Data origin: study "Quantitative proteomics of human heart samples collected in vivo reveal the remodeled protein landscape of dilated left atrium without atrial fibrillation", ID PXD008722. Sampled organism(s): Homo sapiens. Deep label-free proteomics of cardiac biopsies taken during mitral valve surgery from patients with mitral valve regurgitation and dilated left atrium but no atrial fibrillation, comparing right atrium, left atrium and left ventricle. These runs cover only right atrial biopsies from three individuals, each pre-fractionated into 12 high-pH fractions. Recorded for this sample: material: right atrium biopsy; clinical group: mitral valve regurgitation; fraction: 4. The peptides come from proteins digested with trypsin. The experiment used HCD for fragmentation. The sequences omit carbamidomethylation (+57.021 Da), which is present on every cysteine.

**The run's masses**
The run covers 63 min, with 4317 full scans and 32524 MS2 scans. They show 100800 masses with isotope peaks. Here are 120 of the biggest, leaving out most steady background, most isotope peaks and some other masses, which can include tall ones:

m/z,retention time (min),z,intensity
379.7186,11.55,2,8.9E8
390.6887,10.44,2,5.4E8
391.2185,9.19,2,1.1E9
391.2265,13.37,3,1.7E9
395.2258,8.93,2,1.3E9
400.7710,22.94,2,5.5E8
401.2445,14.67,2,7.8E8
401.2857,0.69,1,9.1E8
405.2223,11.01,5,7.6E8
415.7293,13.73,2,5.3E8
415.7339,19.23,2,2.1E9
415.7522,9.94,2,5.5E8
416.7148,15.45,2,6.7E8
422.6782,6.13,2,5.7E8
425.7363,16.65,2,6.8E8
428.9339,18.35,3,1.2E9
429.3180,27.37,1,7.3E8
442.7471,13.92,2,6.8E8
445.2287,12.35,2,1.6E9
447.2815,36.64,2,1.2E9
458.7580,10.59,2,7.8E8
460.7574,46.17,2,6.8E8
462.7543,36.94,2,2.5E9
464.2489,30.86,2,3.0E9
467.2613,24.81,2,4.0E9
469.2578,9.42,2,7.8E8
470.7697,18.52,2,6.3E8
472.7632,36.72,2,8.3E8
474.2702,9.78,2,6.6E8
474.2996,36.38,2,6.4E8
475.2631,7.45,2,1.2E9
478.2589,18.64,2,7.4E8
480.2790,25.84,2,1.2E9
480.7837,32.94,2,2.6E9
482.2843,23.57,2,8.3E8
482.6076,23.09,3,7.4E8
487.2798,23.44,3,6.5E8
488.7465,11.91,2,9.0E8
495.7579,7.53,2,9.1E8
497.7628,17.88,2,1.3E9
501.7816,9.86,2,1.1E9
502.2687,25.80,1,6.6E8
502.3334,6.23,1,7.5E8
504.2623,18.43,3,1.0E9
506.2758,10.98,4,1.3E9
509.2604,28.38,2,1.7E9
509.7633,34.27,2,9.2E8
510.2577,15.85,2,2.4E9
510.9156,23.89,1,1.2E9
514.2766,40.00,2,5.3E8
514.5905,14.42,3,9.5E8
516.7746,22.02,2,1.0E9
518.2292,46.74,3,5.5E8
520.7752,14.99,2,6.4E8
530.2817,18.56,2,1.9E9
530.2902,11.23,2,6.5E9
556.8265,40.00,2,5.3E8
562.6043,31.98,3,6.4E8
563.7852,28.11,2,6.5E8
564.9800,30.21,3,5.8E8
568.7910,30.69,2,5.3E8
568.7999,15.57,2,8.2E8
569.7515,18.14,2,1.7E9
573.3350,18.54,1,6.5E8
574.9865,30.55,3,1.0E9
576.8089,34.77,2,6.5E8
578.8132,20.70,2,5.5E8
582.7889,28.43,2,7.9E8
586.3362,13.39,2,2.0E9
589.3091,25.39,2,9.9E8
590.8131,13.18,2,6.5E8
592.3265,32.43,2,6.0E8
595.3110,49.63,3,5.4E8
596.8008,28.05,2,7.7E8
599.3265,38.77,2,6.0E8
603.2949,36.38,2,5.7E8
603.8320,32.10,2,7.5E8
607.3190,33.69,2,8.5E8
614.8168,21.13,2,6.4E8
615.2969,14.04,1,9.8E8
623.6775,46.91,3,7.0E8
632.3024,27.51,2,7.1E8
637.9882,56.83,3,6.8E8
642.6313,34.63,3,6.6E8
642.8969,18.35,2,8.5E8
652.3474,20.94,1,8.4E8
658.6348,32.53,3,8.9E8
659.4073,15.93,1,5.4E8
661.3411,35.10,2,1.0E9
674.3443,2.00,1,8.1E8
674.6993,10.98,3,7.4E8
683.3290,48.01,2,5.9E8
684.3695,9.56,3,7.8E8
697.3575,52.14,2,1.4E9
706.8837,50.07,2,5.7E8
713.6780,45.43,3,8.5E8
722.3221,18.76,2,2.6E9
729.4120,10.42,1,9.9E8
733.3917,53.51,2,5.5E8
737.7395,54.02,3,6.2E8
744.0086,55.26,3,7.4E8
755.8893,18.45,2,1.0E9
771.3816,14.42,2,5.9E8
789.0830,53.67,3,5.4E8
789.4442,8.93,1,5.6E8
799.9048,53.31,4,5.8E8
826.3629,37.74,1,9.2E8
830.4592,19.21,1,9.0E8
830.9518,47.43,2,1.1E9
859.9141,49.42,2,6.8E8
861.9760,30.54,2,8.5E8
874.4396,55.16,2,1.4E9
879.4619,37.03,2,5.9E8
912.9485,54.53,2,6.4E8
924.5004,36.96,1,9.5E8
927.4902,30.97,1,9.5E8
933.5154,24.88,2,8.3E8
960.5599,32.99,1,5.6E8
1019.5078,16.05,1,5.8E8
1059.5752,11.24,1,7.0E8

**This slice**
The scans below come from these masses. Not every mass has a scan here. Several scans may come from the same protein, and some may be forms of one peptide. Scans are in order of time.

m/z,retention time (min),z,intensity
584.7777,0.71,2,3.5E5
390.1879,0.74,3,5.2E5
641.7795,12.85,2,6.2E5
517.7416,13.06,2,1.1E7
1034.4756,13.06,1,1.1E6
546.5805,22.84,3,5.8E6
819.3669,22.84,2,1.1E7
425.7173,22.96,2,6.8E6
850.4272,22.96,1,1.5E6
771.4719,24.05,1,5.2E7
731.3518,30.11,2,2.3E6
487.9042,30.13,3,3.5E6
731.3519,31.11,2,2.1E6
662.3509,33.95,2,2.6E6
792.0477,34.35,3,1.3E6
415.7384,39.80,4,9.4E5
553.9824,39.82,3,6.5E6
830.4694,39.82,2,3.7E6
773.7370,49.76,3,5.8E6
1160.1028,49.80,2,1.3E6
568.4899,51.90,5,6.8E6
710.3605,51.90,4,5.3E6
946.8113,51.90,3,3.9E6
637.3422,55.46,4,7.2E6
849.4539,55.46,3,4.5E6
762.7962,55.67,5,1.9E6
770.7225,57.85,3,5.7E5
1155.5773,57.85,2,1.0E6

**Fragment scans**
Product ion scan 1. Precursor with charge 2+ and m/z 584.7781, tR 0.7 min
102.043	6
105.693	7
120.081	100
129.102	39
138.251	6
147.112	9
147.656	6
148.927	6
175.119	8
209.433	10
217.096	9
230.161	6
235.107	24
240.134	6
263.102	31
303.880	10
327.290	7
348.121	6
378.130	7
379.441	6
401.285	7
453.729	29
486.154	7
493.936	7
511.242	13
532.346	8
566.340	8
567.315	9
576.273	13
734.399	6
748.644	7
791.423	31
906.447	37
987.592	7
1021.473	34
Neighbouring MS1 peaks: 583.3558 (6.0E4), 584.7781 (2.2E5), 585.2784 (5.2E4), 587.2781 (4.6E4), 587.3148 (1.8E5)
Labelled peaks: 147.112: y1 +K, 532.346: y4 +EKK, 734.399: y6 +SD, 791.423: y7 +G, 906.447: y8 +D, 453.729: y8²⁺, 1021.473: y9 +N(+0.98), 511.242: y9²⁺, 263.102: b2 +FN(+0.98), 378.130: b3 +D, 129.102: y1-H2O, 235.107: a2, 120.081: immonium F
Peptide call: FN(+0.98)DGSDEKKK
Match confidence: 0.99
From: ATP synthase F(1) complex subunit alpha, mitochondrial (ATP5F1A, P25705)

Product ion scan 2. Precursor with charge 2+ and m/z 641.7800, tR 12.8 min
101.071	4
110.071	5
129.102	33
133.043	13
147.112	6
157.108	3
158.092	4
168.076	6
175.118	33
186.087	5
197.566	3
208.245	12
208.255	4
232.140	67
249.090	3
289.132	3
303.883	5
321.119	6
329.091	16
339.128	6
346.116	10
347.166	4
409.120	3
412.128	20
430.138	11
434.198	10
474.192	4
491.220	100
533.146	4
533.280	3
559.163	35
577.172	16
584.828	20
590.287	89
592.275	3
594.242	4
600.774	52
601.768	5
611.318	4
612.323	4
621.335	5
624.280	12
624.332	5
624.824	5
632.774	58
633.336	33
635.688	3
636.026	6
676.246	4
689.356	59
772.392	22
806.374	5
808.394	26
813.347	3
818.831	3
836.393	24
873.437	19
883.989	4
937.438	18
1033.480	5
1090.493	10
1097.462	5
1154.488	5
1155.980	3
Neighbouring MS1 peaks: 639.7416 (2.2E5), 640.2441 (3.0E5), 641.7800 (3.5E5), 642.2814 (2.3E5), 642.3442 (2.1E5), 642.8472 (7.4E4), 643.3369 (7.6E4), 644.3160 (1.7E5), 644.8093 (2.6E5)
Labelled peaks: 175.118: y1 +R, 232.140: y2 +G, 347.166: y3 +D, 434.198: y4 +S, 491.220: y5 +G, 590.287: y6 +V, 689.356: y7 +V, 836.393: y8 +M(+15.99), 937.438: y9 +T, 1097.462: y10 +C, 1154.488: y11 +G, 186.087: b2 +QG, 346.116: b3 +C, 157.108: y1-H2O, 474.192: y5-NH3, 772.392: y8-CH4SO, 873.437: y9-CH4SO, 1090.493: y11-CH4SO, 168.076: b2-H2O, 329.091: b3-NH3, 430.138: b4-NH3, 577.172: b5-NH3, 676.246: b6-NH3, 101.071: a1, 158.092: a2, 632.774: p-H2O²⁺, 249.090: int. TM(+15.99), 409.120: int. CTM(+15.99), 133.043: immonium C(cam)
Peptide call: QGCTM(+15.99)VVGSDGR
Match confidence: 0.99
From: Phosphoglucomutase-like protein 5 (PGM5, Q15124)

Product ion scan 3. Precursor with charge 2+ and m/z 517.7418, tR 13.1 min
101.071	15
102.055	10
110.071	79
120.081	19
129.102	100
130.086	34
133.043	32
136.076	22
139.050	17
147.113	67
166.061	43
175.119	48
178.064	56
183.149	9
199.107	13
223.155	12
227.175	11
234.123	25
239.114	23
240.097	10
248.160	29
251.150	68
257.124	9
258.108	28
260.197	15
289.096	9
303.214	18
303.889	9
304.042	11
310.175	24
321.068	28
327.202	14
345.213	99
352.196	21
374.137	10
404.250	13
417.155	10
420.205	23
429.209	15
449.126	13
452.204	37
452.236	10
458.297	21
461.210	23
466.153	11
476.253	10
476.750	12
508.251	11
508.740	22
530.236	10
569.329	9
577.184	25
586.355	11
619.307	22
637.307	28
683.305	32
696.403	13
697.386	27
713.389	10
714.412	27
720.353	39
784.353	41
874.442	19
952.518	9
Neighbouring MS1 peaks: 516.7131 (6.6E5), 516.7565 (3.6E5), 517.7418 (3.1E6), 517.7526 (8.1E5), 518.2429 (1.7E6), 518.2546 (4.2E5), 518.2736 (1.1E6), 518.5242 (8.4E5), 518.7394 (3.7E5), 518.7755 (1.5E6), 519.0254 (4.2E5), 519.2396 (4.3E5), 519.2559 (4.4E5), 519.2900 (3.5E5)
Labelled peaks: 147.113: y1 +K, 248.160: y2 +T, 345.213: y3 +P, 458.297: y4 +L, 586.355: y5 +Q, 714.412: y6 +Q, 874.442: y7 +C, 321.068: b2 +CC, 449.126: b3 +Q, 577.184: b4 +Q, 129.102: y1-H2O, 130.086: y1-NH3, 327.202: y3-H2O, 569.329: y5-NH3, 696.403: y6-H2O, 697.386: y6-NH3, 429.209: y7-NH3²⁺, 133.043: a1, 508.740: p-H2O²⁺, 417.155: int. CQQ, 530.236: int. CQQL, 101.071: immonium Q
Peptide call: CCQQLPTK
Match confidence: 0.99
From: LYR motif-containing protein 9 (LYRM9, A8MSI8)

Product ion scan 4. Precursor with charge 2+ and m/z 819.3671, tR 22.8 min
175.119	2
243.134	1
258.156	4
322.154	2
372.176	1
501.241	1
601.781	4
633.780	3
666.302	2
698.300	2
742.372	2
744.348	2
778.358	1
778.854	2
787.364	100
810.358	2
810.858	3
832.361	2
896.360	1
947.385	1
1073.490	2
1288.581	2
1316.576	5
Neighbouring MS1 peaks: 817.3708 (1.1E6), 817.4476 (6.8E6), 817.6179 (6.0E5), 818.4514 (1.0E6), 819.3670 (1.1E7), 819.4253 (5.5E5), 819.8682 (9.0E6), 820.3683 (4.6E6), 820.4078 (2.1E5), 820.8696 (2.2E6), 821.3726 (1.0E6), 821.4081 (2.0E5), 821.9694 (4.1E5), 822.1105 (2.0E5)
Labelled peaks: 175.119: y1 +R, 322.154: y2 +M(+15.99), 896.360: y7, 633.780: y10²⁺ +VRD, 698.300: y11²⁺ +E, 243.134: b2 +IE, 372.176: b3 +E, 742.372: b6 +VRD, 1073.490: b9 +AME, 1316.576: b11 +NE, 258.156: y2-CH4SO, 501.241: y4-CH4SO, 832.361: y7-CH4SO, 947.385: y8-CH4SO, 601.781: y10-CH4SO²⁺, 666.302: y11-CH4SO²⁺, 1288.581: a11, 787.364: p-CH4SO²⁺, 810.358: p-H2O²⁺, 810.858: p-NH3²⁺
Peptide call: IEEVRDAMENEM(+15.99)R
Match confidence: 0.99
From: MICOS complex subunit MIC60 (IMMT, Q16891)

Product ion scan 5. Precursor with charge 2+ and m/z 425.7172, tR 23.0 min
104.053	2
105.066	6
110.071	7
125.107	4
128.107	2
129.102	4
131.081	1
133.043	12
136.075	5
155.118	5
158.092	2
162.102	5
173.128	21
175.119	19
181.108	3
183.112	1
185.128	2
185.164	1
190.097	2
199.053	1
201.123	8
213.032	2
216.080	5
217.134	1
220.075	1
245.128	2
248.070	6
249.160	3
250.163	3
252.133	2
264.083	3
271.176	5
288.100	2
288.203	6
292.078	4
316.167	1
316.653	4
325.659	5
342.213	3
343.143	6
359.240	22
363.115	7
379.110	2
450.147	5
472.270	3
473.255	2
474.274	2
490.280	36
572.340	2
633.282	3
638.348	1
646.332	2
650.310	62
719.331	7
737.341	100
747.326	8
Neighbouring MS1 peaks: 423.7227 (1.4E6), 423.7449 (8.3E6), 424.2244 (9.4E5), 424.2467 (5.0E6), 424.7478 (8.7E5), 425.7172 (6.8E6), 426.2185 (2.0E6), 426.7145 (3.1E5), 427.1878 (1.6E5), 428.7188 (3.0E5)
Labelled peaks: 175.119: y1 +R, 288.203: y2 +I, 359.240: y3 +A, 490.280: y4 +M, 650.310: y5 +C, 325.659: y5²⁺, 737.341: y6 +S, 201.123: b2 +LS, 158.092: y1-NH3, 271.176: y2-NH3, 342.213: y3-NH3, 472.270: y4-H2O, 473.255: y4-NH3, 633.282: y5-NH3, 719.331: y6-H2O, 183.112: b2-H2O, 343.143: b3-H2O, 173.128: a2, 185.128: int. AI, 220.075: int. SC-CO, 248.070: int. SC, 264.083: int. CM-CO, 292.078: int. CM, 316.167: int. MAI, 363.115: int. CMA, 379.110: int. SCM, 450.147: int. SCMA, 104.053: immonium M, 133.043: immonium C(cam)
Peptide call: LSCMAIR
Match confidence: 0.99
From: Biotinidase (BTD, P43251)

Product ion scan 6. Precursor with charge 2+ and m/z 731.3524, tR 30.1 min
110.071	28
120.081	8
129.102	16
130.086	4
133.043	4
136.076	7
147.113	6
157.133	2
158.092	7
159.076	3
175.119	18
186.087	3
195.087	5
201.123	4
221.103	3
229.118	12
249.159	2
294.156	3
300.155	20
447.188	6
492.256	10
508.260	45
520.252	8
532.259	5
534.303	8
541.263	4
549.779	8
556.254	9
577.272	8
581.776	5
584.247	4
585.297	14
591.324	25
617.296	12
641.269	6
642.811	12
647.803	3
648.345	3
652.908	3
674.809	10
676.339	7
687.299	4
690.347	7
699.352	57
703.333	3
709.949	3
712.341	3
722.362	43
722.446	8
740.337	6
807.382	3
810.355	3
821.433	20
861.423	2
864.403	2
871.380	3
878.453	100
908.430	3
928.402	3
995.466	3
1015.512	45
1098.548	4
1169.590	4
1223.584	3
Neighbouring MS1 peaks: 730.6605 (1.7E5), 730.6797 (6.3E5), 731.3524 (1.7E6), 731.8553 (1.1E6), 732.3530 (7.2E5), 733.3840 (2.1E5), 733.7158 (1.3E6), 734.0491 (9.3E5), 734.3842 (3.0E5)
Labelled peaks: 175.119: y1 +R, 534.303: y4 +PYV, 591.324: y5 +G, 722.362: y6 +M, 821.433: y7 +V, 878.453: y8 +G, 1015.512: y9 +H, 508.260: y9²⁺, 581.776: y10²⁺ +M(+15.99), 617.296: y11²⁺ +A, 674.809: y12²⁺ +D, 229.118: b2 +ID, 300.155: b3 +A, 447.188: b4 +M(+15.99), 584.247: b5 +H, 641.269: b6 +G, 740.337: b7 +V, 871.380: b8 +M, 928.402: b9 +G, 158.092: y1-NH3, 861.423: y8-NH3, 1098.548: y10-CH4SO, 549.779: y10-CH4SO²⁺, 1169.590: y11-CH4SO, 585.297: y11-CH4SO²⁺, 642.811: y12-CH4SO²⁺, 520.252: b5-CH4SO, 577.272: b6-CH4SO, 676.339: b7-CH4SO, 807.382: b8-CH4SO, 864.403: b9-CH4SO, 1223.584: b12-CH4SO, 201.123: a2, 556.254: a5, 712.341: a7, 699.352: p-CH4SO²⁺, 195.087: int. HG, 294.156: int. HGV, 110.071: immonium H, 136.076: immonium Y
Peptide call: IDAM(+15.99)HGVMGPYVR
Match confidence: 0.99
From: Phosphoglucomutase-like protein 5 (PGM5, Q15124)

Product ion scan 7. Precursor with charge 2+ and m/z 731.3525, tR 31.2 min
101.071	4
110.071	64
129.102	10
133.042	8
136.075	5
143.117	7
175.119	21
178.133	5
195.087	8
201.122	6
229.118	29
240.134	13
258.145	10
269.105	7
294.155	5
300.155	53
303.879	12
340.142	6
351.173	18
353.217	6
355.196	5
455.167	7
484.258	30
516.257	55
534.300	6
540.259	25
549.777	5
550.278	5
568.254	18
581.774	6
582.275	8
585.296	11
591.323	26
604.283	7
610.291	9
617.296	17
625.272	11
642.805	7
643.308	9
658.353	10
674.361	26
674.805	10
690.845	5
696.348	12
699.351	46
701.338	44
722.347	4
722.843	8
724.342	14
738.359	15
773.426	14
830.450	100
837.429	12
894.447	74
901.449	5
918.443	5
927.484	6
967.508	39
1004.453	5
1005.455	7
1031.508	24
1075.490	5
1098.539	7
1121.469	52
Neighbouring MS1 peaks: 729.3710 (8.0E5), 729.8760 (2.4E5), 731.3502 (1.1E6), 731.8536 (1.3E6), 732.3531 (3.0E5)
Same precursor as scan 6. A modification may sit on another residue here, which would move the fragments between the two sites. Recurring here: scan 6's b2, b3, y1, y4, y5, y10²⁺, y11²⁺ and y12²⁺.
Labelled peaks: 175.119: y1 +R, 534.300: y4 +PYV, 591.323: y5 +G, 738.359: y6 +M(+15.99), 837.429: y7 +V, 894.447: y8 +G, 1031.508: y9 +H, 516.257: y9²⁺, 581.774: y10²⁺ +M, 617.296: y11²⁺ +A, 674.805: y12²⁺ +D, 229.118: b2 +ID, 300.155: b3 +A, 568.254: b5 +MH, 625.272: b6 +G, 724.342: b7 +V, 674.361: y6-CH4SO, 773.426: y7-CH4SO, 830.450: y8-CH4SO, 967.508: y9-CH4SO, 484.258: y9-CH4SO²⁺, 549.777: y10-CH4SO²⁺, 585.296: y11-CH4SO²⁺, 201.122: a2, 540.259: a5, 696.348: a7, 699.351: p-CH4SO²⁺, 722.347: p-H2O²⁺, 722.843: p-NH3²⁺, 195.087: int. HG, 269.105: int. MH, 294.155: int. HGV, 340.142: int. AMH, 455.167: int. DAMH, 110.071: immonium H, 136.075: immonium Y, 550.278: y10-CH4SO²⁺ iso1, 582.275: y10²⁺ iso1
Peptide call: IDAMHGVM(+15.99)GPYVR
Match confidence: 0.99
From: Phosphoglucomutase-like protein 5 (PGM5, Q15124)

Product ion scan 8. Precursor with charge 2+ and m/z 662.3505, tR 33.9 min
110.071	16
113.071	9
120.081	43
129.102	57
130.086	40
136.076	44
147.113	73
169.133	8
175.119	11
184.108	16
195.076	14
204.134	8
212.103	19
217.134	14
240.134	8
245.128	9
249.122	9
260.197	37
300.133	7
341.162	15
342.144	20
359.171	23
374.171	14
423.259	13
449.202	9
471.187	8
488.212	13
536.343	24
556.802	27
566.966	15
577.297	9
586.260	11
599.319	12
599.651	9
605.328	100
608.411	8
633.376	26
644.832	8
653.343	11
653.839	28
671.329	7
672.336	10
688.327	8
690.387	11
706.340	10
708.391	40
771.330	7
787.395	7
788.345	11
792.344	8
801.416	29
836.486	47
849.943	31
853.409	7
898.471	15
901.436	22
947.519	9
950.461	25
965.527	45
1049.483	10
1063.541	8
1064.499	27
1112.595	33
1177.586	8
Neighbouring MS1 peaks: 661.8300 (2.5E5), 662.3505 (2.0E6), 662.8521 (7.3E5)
Labelled peaks: 147.113: y1 +K, 260.197: y2 +I, 423.259: y3 +Y, 536.343: y4 +L, 708.391: y6 +GD, 836.486: y7 +K, 965.527: y8 +E, 1112.595: y9 +F, 556.802: y9²⁺, 605.328: y10²⁺ +P, 212.103: b2 +NP, 359.171: b3 +F, 488.212: b4 +E, 901.436: b8, 1064.499: b9 +Y, 1177.586: b10 +I, 129.102: y1-H2O, 130.086: y1-NH3, 690.387: y6-H2O, 947.519: y8-H2O, 195.076: b2-NH3, 341.162: b3-H2O, 342.144: b3-NH3, 471.187: b4-NH3, 771.330: b7-NH3, 184.108: a2, 653.343: p-H2O²⁺, 653.839: p-NH3²⁺, 217.134: int. PF-CO, 245.128: int. PF, 374.171: int. PFE, 449.202: int. GDLY, 120.081: immonium F, 136.076: immonium Y
Peptide call: NPFEKGDLYIK
Match confidence: 0.99
From: DnaJ homolog subfamily A member 2 (DNAJA2, O60884)

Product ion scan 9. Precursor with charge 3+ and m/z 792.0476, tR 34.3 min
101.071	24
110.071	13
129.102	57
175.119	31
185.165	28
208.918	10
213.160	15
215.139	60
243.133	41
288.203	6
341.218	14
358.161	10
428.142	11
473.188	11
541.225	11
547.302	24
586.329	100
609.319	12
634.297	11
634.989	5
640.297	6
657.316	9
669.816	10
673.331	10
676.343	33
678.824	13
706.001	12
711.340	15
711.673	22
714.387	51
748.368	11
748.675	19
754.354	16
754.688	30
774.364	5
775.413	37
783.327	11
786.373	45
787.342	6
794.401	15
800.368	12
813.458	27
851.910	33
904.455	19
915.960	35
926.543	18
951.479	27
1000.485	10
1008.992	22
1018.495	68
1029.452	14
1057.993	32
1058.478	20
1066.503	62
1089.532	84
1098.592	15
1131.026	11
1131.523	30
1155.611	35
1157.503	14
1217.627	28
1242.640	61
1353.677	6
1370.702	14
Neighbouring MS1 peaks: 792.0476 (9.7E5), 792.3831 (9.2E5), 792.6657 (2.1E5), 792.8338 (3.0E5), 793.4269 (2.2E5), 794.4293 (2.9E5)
Labelled peaks: 175.119: y1 +R, 288.203: y2 +I, 547.302: y4 +QM, 676.343: y5 +E, 775.413: y6 +V, 904.455: y7 +E, 1018.495: y8 +N, 1089.532: y9 +A, 1217.627: y10 +K, 609.319: y10²⁺, 794.401: y13²⁺ +NQQ, 851.910: y14²⁺ +D, 915.960: y15²⁺ +K, 951.479: y16²⁺ +A, 1008.992: y17²⁺ +D, 1066.503: y18²⁺ +D, 711.340: y18³⁺, 1131.026: y19²⁺ +E, 754.354: y19³⁺, 243.133: b2 +LE, 358.161: b3 +D, 473.188: b4 +D, 787.342: b7 +AKD, 1029.452: b9 +NQ, 1157.503: b10 +Q, 678.824: b12²⁺ +KA, 800.368: b14²⁺ +NE, 1000.485: y8-H2O, 1057.993: y18-NH3²⁺, 634.297: b11-H2O²⁺, 669.816: b12-H2O²⁺, 215.139: a2, 786.373: p-NH3³⁺, 101.071: immonium Q, 711.673: y18³⁺ iso1, 754.688: y19³⁺ iso1
Peptide call: LEDDAKDNQQKANEVEQMIR
Match confidence: 0.99
From: Cytoplasmic dynein 1 heavy chain 1 (DYNC1H1, Q14204)

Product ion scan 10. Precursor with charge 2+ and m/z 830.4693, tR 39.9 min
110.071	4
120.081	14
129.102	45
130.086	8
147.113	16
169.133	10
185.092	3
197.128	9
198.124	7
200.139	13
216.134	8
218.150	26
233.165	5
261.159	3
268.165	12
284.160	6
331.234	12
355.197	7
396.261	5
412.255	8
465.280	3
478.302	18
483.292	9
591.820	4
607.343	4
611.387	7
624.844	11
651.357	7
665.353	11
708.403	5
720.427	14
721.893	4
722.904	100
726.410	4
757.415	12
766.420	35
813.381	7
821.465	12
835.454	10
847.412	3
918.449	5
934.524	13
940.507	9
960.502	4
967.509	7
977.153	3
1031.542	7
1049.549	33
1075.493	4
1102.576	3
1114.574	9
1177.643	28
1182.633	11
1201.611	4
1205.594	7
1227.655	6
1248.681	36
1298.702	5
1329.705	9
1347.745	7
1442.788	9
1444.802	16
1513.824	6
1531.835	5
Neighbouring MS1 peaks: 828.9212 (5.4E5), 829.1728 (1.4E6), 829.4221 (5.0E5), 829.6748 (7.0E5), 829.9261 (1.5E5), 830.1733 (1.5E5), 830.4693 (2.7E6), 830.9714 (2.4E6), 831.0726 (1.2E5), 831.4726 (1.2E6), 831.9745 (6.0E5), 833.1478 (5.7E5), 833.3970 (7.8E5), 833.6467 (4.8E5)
Labelled peaks: 147.113: y1 +K, 218.150: y2 +A, 331.234: y3 +L, 478.302: y4 +F, 607.343: y5 +E, 720.427: y6 +L, 835.454: y7 +D, 934.524: y8 +V, 1049.549: y9 +D, 1177.643: y10 +K, 1248.681: y11 +A, 624.844: y11²⁺, 1347.745: y12 +V, 1444.802: y13 +P, 722.904: y13²⁺, 1531.835: y14 +S, 766.420: y14²⁺, 216.134: b2 +KS, 412.255: b4 +PV, 483.292: b5 +A, 611.387: b6 +K, 726.410: b7 +D, 940.507: b9 +VD, 1182.633: b11 +LE, 591.820: b11²⁺, 1329.705: b12 +F, 665.353: b12²⁺, 1442.788: b13 +L, 721.893: b13²⁺, 1513.824: b14 +A, 757.415: b14²⁺, 129.102: y1-H2O, 130.086: y1-NH3, 200.139: y2-H2O, 1031.542: y9-H2O, 198.124: b2-H2O, 465.280: b5-H2O, 708.403: b7-H2O, 355.197: b7-NH3²⁺, 821.465: p-H2O²⁺, 169.133: int. PV-CO, 185.092: int. SP, 197.128: int. PV, 233.165: int. FL-CO, 261.159: int. FL, 268.165: int. PVA, 284.160: int. SPV, 396.261: int. PVAK, 120.081: immonium F
Peptide call: KSPVAKDVDLEFLAK
Match confidence: 0.99
From: Transitional endoplasmic reticulum ATPase (VCP, P55072)

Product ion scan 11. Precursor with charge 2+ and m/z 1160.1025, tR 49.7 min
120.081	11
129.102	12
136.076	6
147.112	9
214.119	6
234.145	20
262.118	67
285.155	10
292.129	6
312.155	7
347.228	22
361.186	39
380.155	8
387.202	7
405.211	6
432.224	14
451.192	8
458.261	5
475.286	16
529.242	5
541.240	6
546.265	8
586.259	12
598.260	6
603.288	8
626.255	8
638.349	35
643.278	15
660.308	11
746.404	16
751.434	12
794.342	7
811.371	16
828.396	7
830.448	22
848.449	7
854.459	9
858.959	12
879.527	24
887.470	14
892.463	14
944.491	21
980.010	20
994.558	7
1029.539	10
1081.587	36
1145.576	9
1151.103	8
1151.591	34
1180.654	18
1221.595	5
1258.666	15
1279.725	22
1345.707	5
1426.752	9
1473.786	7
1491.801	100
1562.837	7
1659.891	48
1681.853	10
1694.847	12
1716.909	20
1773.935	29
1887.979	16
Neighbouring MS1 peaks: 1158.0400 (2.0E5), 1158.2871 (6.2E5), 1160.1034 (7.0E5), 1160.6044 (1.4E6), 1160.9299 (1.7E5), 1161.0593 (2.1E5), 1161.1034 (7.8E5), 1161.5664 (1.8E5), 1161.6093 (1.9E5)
Labelled peaks: 147.112: y1 +K, 234.145: y2 +S, 347.228: y3 +I, 475.286: y4 +Q, 638.349: y5 +Y, 751.434: y6 +I, 879.527: y7 +K, 994.558: y8 +D, 1081.587: y9 +S, 1180.654: y10 +V, 1279.725: y11 +V, 1491.801: y13 +PD, 746.404: y13²⁺, 1562.837: y14 +A, 1659.891: y15 +P, 830.448: y15²⁺, 1716.909: y16 +G, 858.959: y16²⁺, 1773.935: y17 +G, 887.470: y17²⁺, 1887.979: y18 +N, 944.491: y18²⁺, 980.010: y19²⁺ +A, 1029.539: y20²⁺ +V, 262.118: b2 +FN, 361.186: b3 +V, 432.224: b4 +A, 546.265: b5 +N, 603.288: b6 +G, 660.308: b7 +G, 828.396: b9 +PA, 1681.853: b17, 129.102: y1-H2O, 458.261: y4-NH3, 1473.786: y13-H2O, 529.242: b5-NH3, 586.259: b6-NH3, 643.278: b7-NH3, 811.371: b9-NH3, 1221.595: b13-NH3, 1151.103: p-H2O²⁺, 1151.591: p-NH3²⁺, 214.119: int. NV, 285.155: int. NVA, 292.129: int. YQ, 312.155: int. PDV, 405.211: int. IYQ, 120.081: immonium F, 136.076: immonium Y
Peptide call: FNVANGGPAPDVVSDKIYQISK
Match confidence: 0.99
From: Phosphoglucomutase-like protein 5 (PGM5, Q15124)

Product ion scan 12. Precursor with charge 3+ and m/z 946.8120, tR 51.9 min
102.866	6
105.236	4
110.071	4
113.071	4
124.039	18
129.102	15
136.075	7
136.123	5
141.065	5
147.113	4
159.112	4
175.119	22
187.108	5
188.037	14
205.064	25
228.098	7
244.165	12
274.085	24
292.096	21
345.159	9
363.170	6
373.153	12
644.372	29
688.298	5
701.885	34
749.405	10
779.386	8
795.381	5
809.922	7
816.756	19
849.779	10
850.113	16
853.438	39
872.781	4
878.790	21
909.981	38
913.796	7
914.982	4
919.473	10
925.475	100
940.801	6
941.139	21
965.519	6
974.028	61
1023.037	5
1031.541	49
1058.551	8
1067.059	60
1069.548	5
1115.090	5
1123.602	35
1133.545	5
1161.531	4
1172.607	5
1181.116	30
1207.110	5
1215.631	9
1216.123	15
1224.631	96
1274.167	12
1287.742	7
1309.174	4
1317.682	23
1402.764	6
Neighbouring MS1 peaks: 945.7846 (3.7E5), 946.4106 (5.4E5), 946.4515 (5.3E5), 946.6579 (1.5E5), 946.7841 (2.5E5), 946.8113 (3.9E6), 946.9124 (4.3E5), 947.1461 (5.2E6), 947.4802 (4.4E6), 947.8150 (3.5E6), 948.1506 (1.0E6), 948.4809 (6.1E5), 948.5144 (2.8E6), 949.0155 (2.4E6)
Labelled peaks: 175.119: y1 +R, 1287.742: y11, 644.372: y11²⁺, 1402.764: y12 +D, 701.885: y12²⁺, 809.922: y14²⁺ +TD, 853.438: y15²⁺ +S, 909.981: y16²⁺ +L, 974.028: y17²⁺ +K, 1031.541: y18²⁺ +D, 1067.059: y19²⁺ +A, 1123.602: y20²⁺ +L, 1181.116: y21²⁺ +D, 1224.631: y22²⁺ +S, 1274.167: y23²⁺ +V, 849.779: y23³⁺, 1317.682: y24²⁺ +S, 878.790: y24³⁺, 205.064: b2 +GM(+15.99), 292.096: b3 +S, 1133.545: b11, 965.519: y17-NH3²⁺, 1023.037: y18-NH3²⁺, 1058.551: y19-NH3²⁺, 1115.090: y20-NH3²⁺, 1172.607: y21-NH3²⁺, 1215.631: y22-H2O²⁺, 1216.123: y22-NH3²⁺, 1309.174: y24-NH3²⁺, 141.065: b2-CH4SO, 228.098: b3-CH4SO, 274.085: b3-H2O, 373.153: b4-H2O, 688.298: b7-H2O, 1069.548: b11-CH4SO, 925.475: p-CH4SO³⁺, 940.801: p-H2O³⁺, 941.139: p-NH3³⁺, 159.112: int. SV-CO, 187.108: int. SV, 110.071: immonium H, 850.113: y23³⁺ iso1
Peptide call: GM(+15.99)SVSDLADKLSTDDLNSLIAHAHRR
Match confidence: 0.99
From: MICOS complex subunit MIC60 (IMMT, Q16891)

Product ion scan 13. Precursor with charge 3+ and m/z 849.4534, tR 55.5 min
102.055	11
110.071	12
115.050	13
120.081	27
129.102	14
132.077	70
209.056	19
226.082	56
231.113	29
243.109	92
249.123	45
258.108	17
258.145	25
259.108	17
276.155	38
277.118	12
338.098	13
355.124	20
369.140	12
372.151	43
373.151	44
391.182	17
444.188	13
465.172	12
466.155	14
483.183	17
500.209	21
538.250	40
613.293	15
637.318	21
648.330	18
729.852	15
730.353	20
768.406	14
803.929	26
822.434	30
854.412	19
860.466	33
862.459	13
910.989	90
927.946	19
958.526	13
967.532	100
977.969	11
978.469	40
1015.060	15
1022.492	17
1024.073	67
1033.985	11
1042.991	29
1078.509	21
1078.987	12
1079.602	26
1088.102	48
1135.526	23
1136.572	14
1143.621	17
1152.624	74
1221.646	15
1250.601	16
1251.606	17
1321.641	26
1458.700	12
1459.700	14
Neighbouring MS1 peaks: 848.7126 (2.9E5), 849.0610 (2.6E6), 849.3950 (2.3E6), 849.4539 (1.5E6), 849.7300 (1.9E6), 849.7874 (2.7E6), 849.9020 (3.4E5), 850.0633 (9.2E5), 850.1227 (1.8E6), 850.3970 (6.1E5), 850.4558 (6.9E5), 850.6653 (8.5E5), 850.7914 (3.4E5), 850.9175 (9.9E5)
Labelled peaks: 276.155: y2 +EK, 391.182: y3 +D, 538.250: y4 +F, 637.318: y5 +V, 822.434: y7 +GK, 768.406: y13²⁺, 803.929: y14²⁺ +A, 860.466: y15²⁺ +L, 910.989: y16²⁺ +T, 967.532: y17²⁺ +L, 1024.073: y18²⁺ +L, 1088.102: y19²⁺ +Q, 1152.624: y20²⁺ +E, 243.109: b2 +NQ, 372.151: b3 +E, 500.209: b4 +Q, 613.293: b5 +L, 129.102: y1-H2O, 258.145: y2-H2O, 958.526: y17-H2O²⁺, 1015.060: y18-H2O²⁺, 1143.621: y20-H2O²⁺, 226.082: b2-NH3, 355.124: b3-NH3, 483.183: b4-NH3, 258.108: int. QE, 102.055: immonium E, 120.081: immonium F
Peptide call: NQEQLLTLASILREDGKVFDEK
Match confidence: 0.99
From: Heme-binding protein 2 (HEBP2, Q9Y5Z4)

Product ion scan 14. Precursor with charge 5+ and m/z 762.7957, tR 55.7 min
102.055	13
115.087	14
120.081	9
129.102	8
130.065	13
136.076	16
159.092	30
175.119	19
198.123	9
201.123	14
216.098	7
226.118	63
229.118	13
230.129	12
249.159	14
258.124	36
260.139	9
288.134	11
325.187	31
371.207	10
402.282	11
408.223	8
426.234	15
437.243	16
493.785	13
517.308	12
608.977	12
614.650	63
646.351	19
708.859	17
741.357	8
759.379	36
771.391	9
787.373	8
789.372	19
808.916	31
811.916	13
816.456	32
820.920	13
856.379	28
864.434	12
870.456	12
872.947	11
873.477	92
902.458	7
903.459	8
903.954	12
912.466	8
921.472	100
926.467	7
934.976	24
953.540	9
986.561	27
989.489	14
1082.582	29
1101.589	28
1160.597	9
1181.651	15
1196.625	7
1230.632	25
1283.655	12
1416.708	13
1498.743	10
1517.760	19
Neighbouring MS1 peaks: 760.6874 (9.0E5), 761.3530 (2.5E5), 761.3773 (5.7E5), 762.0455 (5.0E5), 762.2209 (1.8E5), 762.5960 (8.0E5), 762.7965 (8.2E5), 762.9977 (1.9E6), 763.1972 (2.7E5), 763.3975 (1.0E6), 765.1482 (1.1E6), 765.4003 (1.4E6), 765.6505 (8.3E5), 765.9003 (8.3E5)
Labelled peaks: 175.119: y1 +R, 402.282: y3 +VK, 517.308: y4 +D, 646.351: y5 +E, 816.456: y7 +GL, 873.477: y8 +G, 437.243: y8²⁺, 986.561: y9 +I, 493.785: y9²⁺, 1101.589: y10 +D, 1230.632: y11 +E, 1416.708: y12 +W, 708.859: y12²⁺, 1517.760: y13 +T, 759.379: y13²⁺, 808.916: y14²⁺ +V, 872.947: y15²⁺ +Q, 921.472: y16²⁺ +P, 614.650: y16³⁺, 258.124: b2 +WA, 371.207: b3 +L, 787.373: b7, 771.391: b14²⁺, 820.920: b15²⁺ +V, 870.456: b16²⁺ +V, 934.976: b17²⁺ +E, 864.434: y15-NH3²⁺, 912.466: y16-H2O²⁺, 811.916: b15-H2O²⁺, 926.467: b17-NH3²⁺, 230.129: a2, 198.123: int. PQ-CO, 201.123: int. LS, 216.098: int. SQ, 226.118: int. PQ, 229.118: int. VE, 260.139: int. TW-CO, 288.134: int. TW, 325.187: int. VPQ, 426.234: int. PQVT, 741.357: int. PQVTWE, 102.055: immonium E, 159.092: immonium W
Peptide call: WALSQSNPSALRETVVEVPQVTWEDIGGLEDVKR at M+1
Match confidence: 0.99
From: Transitional endoplasmic reticulum ATPase (VCP, P55072)

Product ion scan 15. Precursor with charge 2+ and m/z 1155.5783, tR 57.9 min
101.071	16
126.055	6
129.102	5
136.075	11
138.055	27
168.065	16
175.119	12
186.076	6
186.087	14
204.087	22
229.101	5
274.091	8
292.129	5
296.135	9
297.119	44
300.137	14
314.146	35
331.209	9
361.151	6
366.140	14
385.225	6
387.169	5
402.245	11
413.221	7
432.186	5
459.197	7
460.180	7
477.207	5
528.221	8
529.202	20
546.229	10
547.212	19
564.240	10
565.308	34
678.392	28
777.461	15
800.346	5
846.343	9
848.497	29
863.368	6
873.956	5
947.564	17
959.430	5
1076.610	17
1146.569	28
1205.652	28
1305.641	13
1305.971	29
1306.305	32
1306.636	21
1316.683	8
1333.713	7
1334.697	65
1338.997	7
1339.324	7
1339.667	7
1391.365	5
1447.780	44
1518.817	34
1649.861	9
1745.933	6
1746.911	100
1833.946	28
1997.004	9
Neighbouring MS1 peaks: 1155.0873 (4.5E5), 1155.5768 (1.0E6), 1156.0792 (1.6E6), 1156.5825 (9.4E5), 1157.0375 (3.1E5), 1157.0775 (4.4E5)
Labelled peaks: 175.119: y1 +R, 331.209: y3 +GV, 402.245: y4 +A, 565.308: y5 +Y, 678.392: y6 +I, 777.461: y7 +V, 848.497: y8 +A, 947.564: y9 +V, 1076.610: y10 +Q(+0.98), 1205.652: y11 +E, 1334.697: y12 +E, 1447.780: y13 +I, 1518.817: y14 +A, 1649.861: y15 +M, 1746.911: y16 +P, 873.956: y16²⁺, 1833.946: y17 +S, 1997.004: y18 +Y, 186.087: b2 +QG, 314.146: b3 +Q, 477.207: b4 +Y, 564.240: b5 +S, 863.368: b8 +PMA, 1316.683: y12-H2O, 296.135: b3-H2O, 297.119: b3-NH3, 459.197: b4-H2O, 460.180: b4-NH3, 546.229: b5-H2O, 547.212: b5-NH3, 846.343: b8-NH3, 959.430: b9-NH3, 101.071: a1, 1146.569: p-H2O²⁺, 229.101: int. PM, 292.129: int. QY, 300.137: int. PMA, 387.169: int. SPMA, 413.221: int. PMAI, 136.075: immonium Y
Peptide call: QGQYSPMAIEEQ(+0.98)VAVIYAGVR
Match confidence: 0.99
From: ATP synthase F(1) complex subunit alpha, mitochondrial (ATP5F1A, P25705)

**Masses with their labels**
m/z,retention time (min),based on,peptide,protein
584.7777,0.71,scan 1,FN(+0.98)DGSDEKKK,ATP5F1A
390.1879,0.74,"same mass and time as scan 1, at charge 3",FN(+0.98)DGSDEKKK,ATP5F1A
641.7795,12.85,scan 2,QGCTM(+15.99)VVGSDGR,PGM5
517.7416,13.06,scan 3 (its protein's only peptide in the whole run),CCQQLPTK,LYRM9 (rests on one peptide)
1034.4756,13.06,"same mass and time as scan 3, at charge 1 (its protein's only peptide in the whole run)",CCQQLPTK,LYRM9 (rests on one peptide)
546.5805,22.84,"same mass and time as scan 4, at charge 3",IEEVRDAMENEM(+15.99)R,IMMT
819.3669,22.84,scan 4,IEEVRDAMENEM(+15.99)R,IMMT
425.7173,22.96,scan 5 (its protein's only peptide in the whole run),LSCMAIR,BTD (rests on one peptide)
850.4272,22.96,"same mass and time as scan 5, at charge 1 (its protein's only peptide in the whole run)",LSCMAIR,BTD (rests on one peptide)
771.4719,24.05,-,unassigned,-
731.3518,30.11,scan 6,IDAM(+15.99)HGVMGPYVR,PGM5
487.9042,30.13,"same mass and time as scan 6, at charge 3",IDAM(+15.99)HGVMGPYVR,PGM5
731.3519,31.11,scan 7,IDAMHGVM(+15.99)GPYVR,PGM5
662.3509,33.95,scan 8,NPFEKGDLYIK,DNAJA2
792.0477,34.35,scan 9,LEDDAKDNQQKANEVEQMIR,DYNC1H1
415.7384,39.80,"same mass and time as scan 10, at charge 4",KSPVAKDVDLEFLAK,VCP
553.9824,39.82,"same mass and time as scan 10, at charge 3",KSPVAKDVDLEFLAK,VCP
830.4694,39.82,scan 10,KSPVAKDVDLEFLAK,VCP
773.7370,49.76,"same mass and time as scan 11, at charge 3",FNVANGGPAPDVVSDKIYQISK,PGM5
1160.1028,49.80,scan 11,FNVANGGPAPDVVSDKIYQISK,PGM5
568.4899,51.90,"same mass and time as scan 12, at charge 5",GM(+15.99)SVSDLADKLSTDDLNSLIAHAHRR,IMMT
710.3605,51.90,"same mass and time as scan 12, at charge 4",GM(+15.99)SVSDLADKLSTDDLNSLIAHAHRR,IMMT
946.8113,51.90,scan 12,GM(+15.99)SVSDLADKLSTDDLNSLIAHAHRR,IMMT
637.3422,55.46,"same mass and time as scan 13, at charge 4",NQEQLLTLASILREDGKVFDEK,HEBP2
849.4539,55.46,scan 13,NQEQLLTLASILREDGKVFDEK,HEBP2
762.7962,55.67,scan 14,WALSQSNPSALRETVVEVPQVTWEDIGGLEDVKR at M+1,VCP
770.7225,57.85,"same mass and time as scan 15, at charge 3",QGQYSPMAIEEQ(+0.98)VAVIYAGVR,ATP5F1A
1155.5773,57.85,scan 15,QGQYSPMAIEEQ(+0.98)VAVIYAGVR,ATP5F1A

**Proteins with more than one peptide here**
- Scans 1 and 15: 2 peptides of ATP synthase F(1) complex subunit alpha, mitochondrial (ATP5F1A, P25705). These scans cover residues 232-241 and 473-493 of its 553 residues.
- Scans 2, 6, 7 and 11: 3 peptides of Phosphoglucomutase-like protein 5 (PGM5, Q15124). These scans cover residues 58-69, 136-157 and 227-239 of its 567 residues.
- Scans 4 and 12: 2 peptides of MICOS complex subunit MIC60 (IMMT, Q16891). These scans cover residues 386-411 and 468-480 of its 758 residues.
- Scans 10 and 14: 2 peptides of Transitional endoplasmic reticulum ATPase (VCP, P55072). These scans cover residues 454-487 and 663-677 of its 806 residues.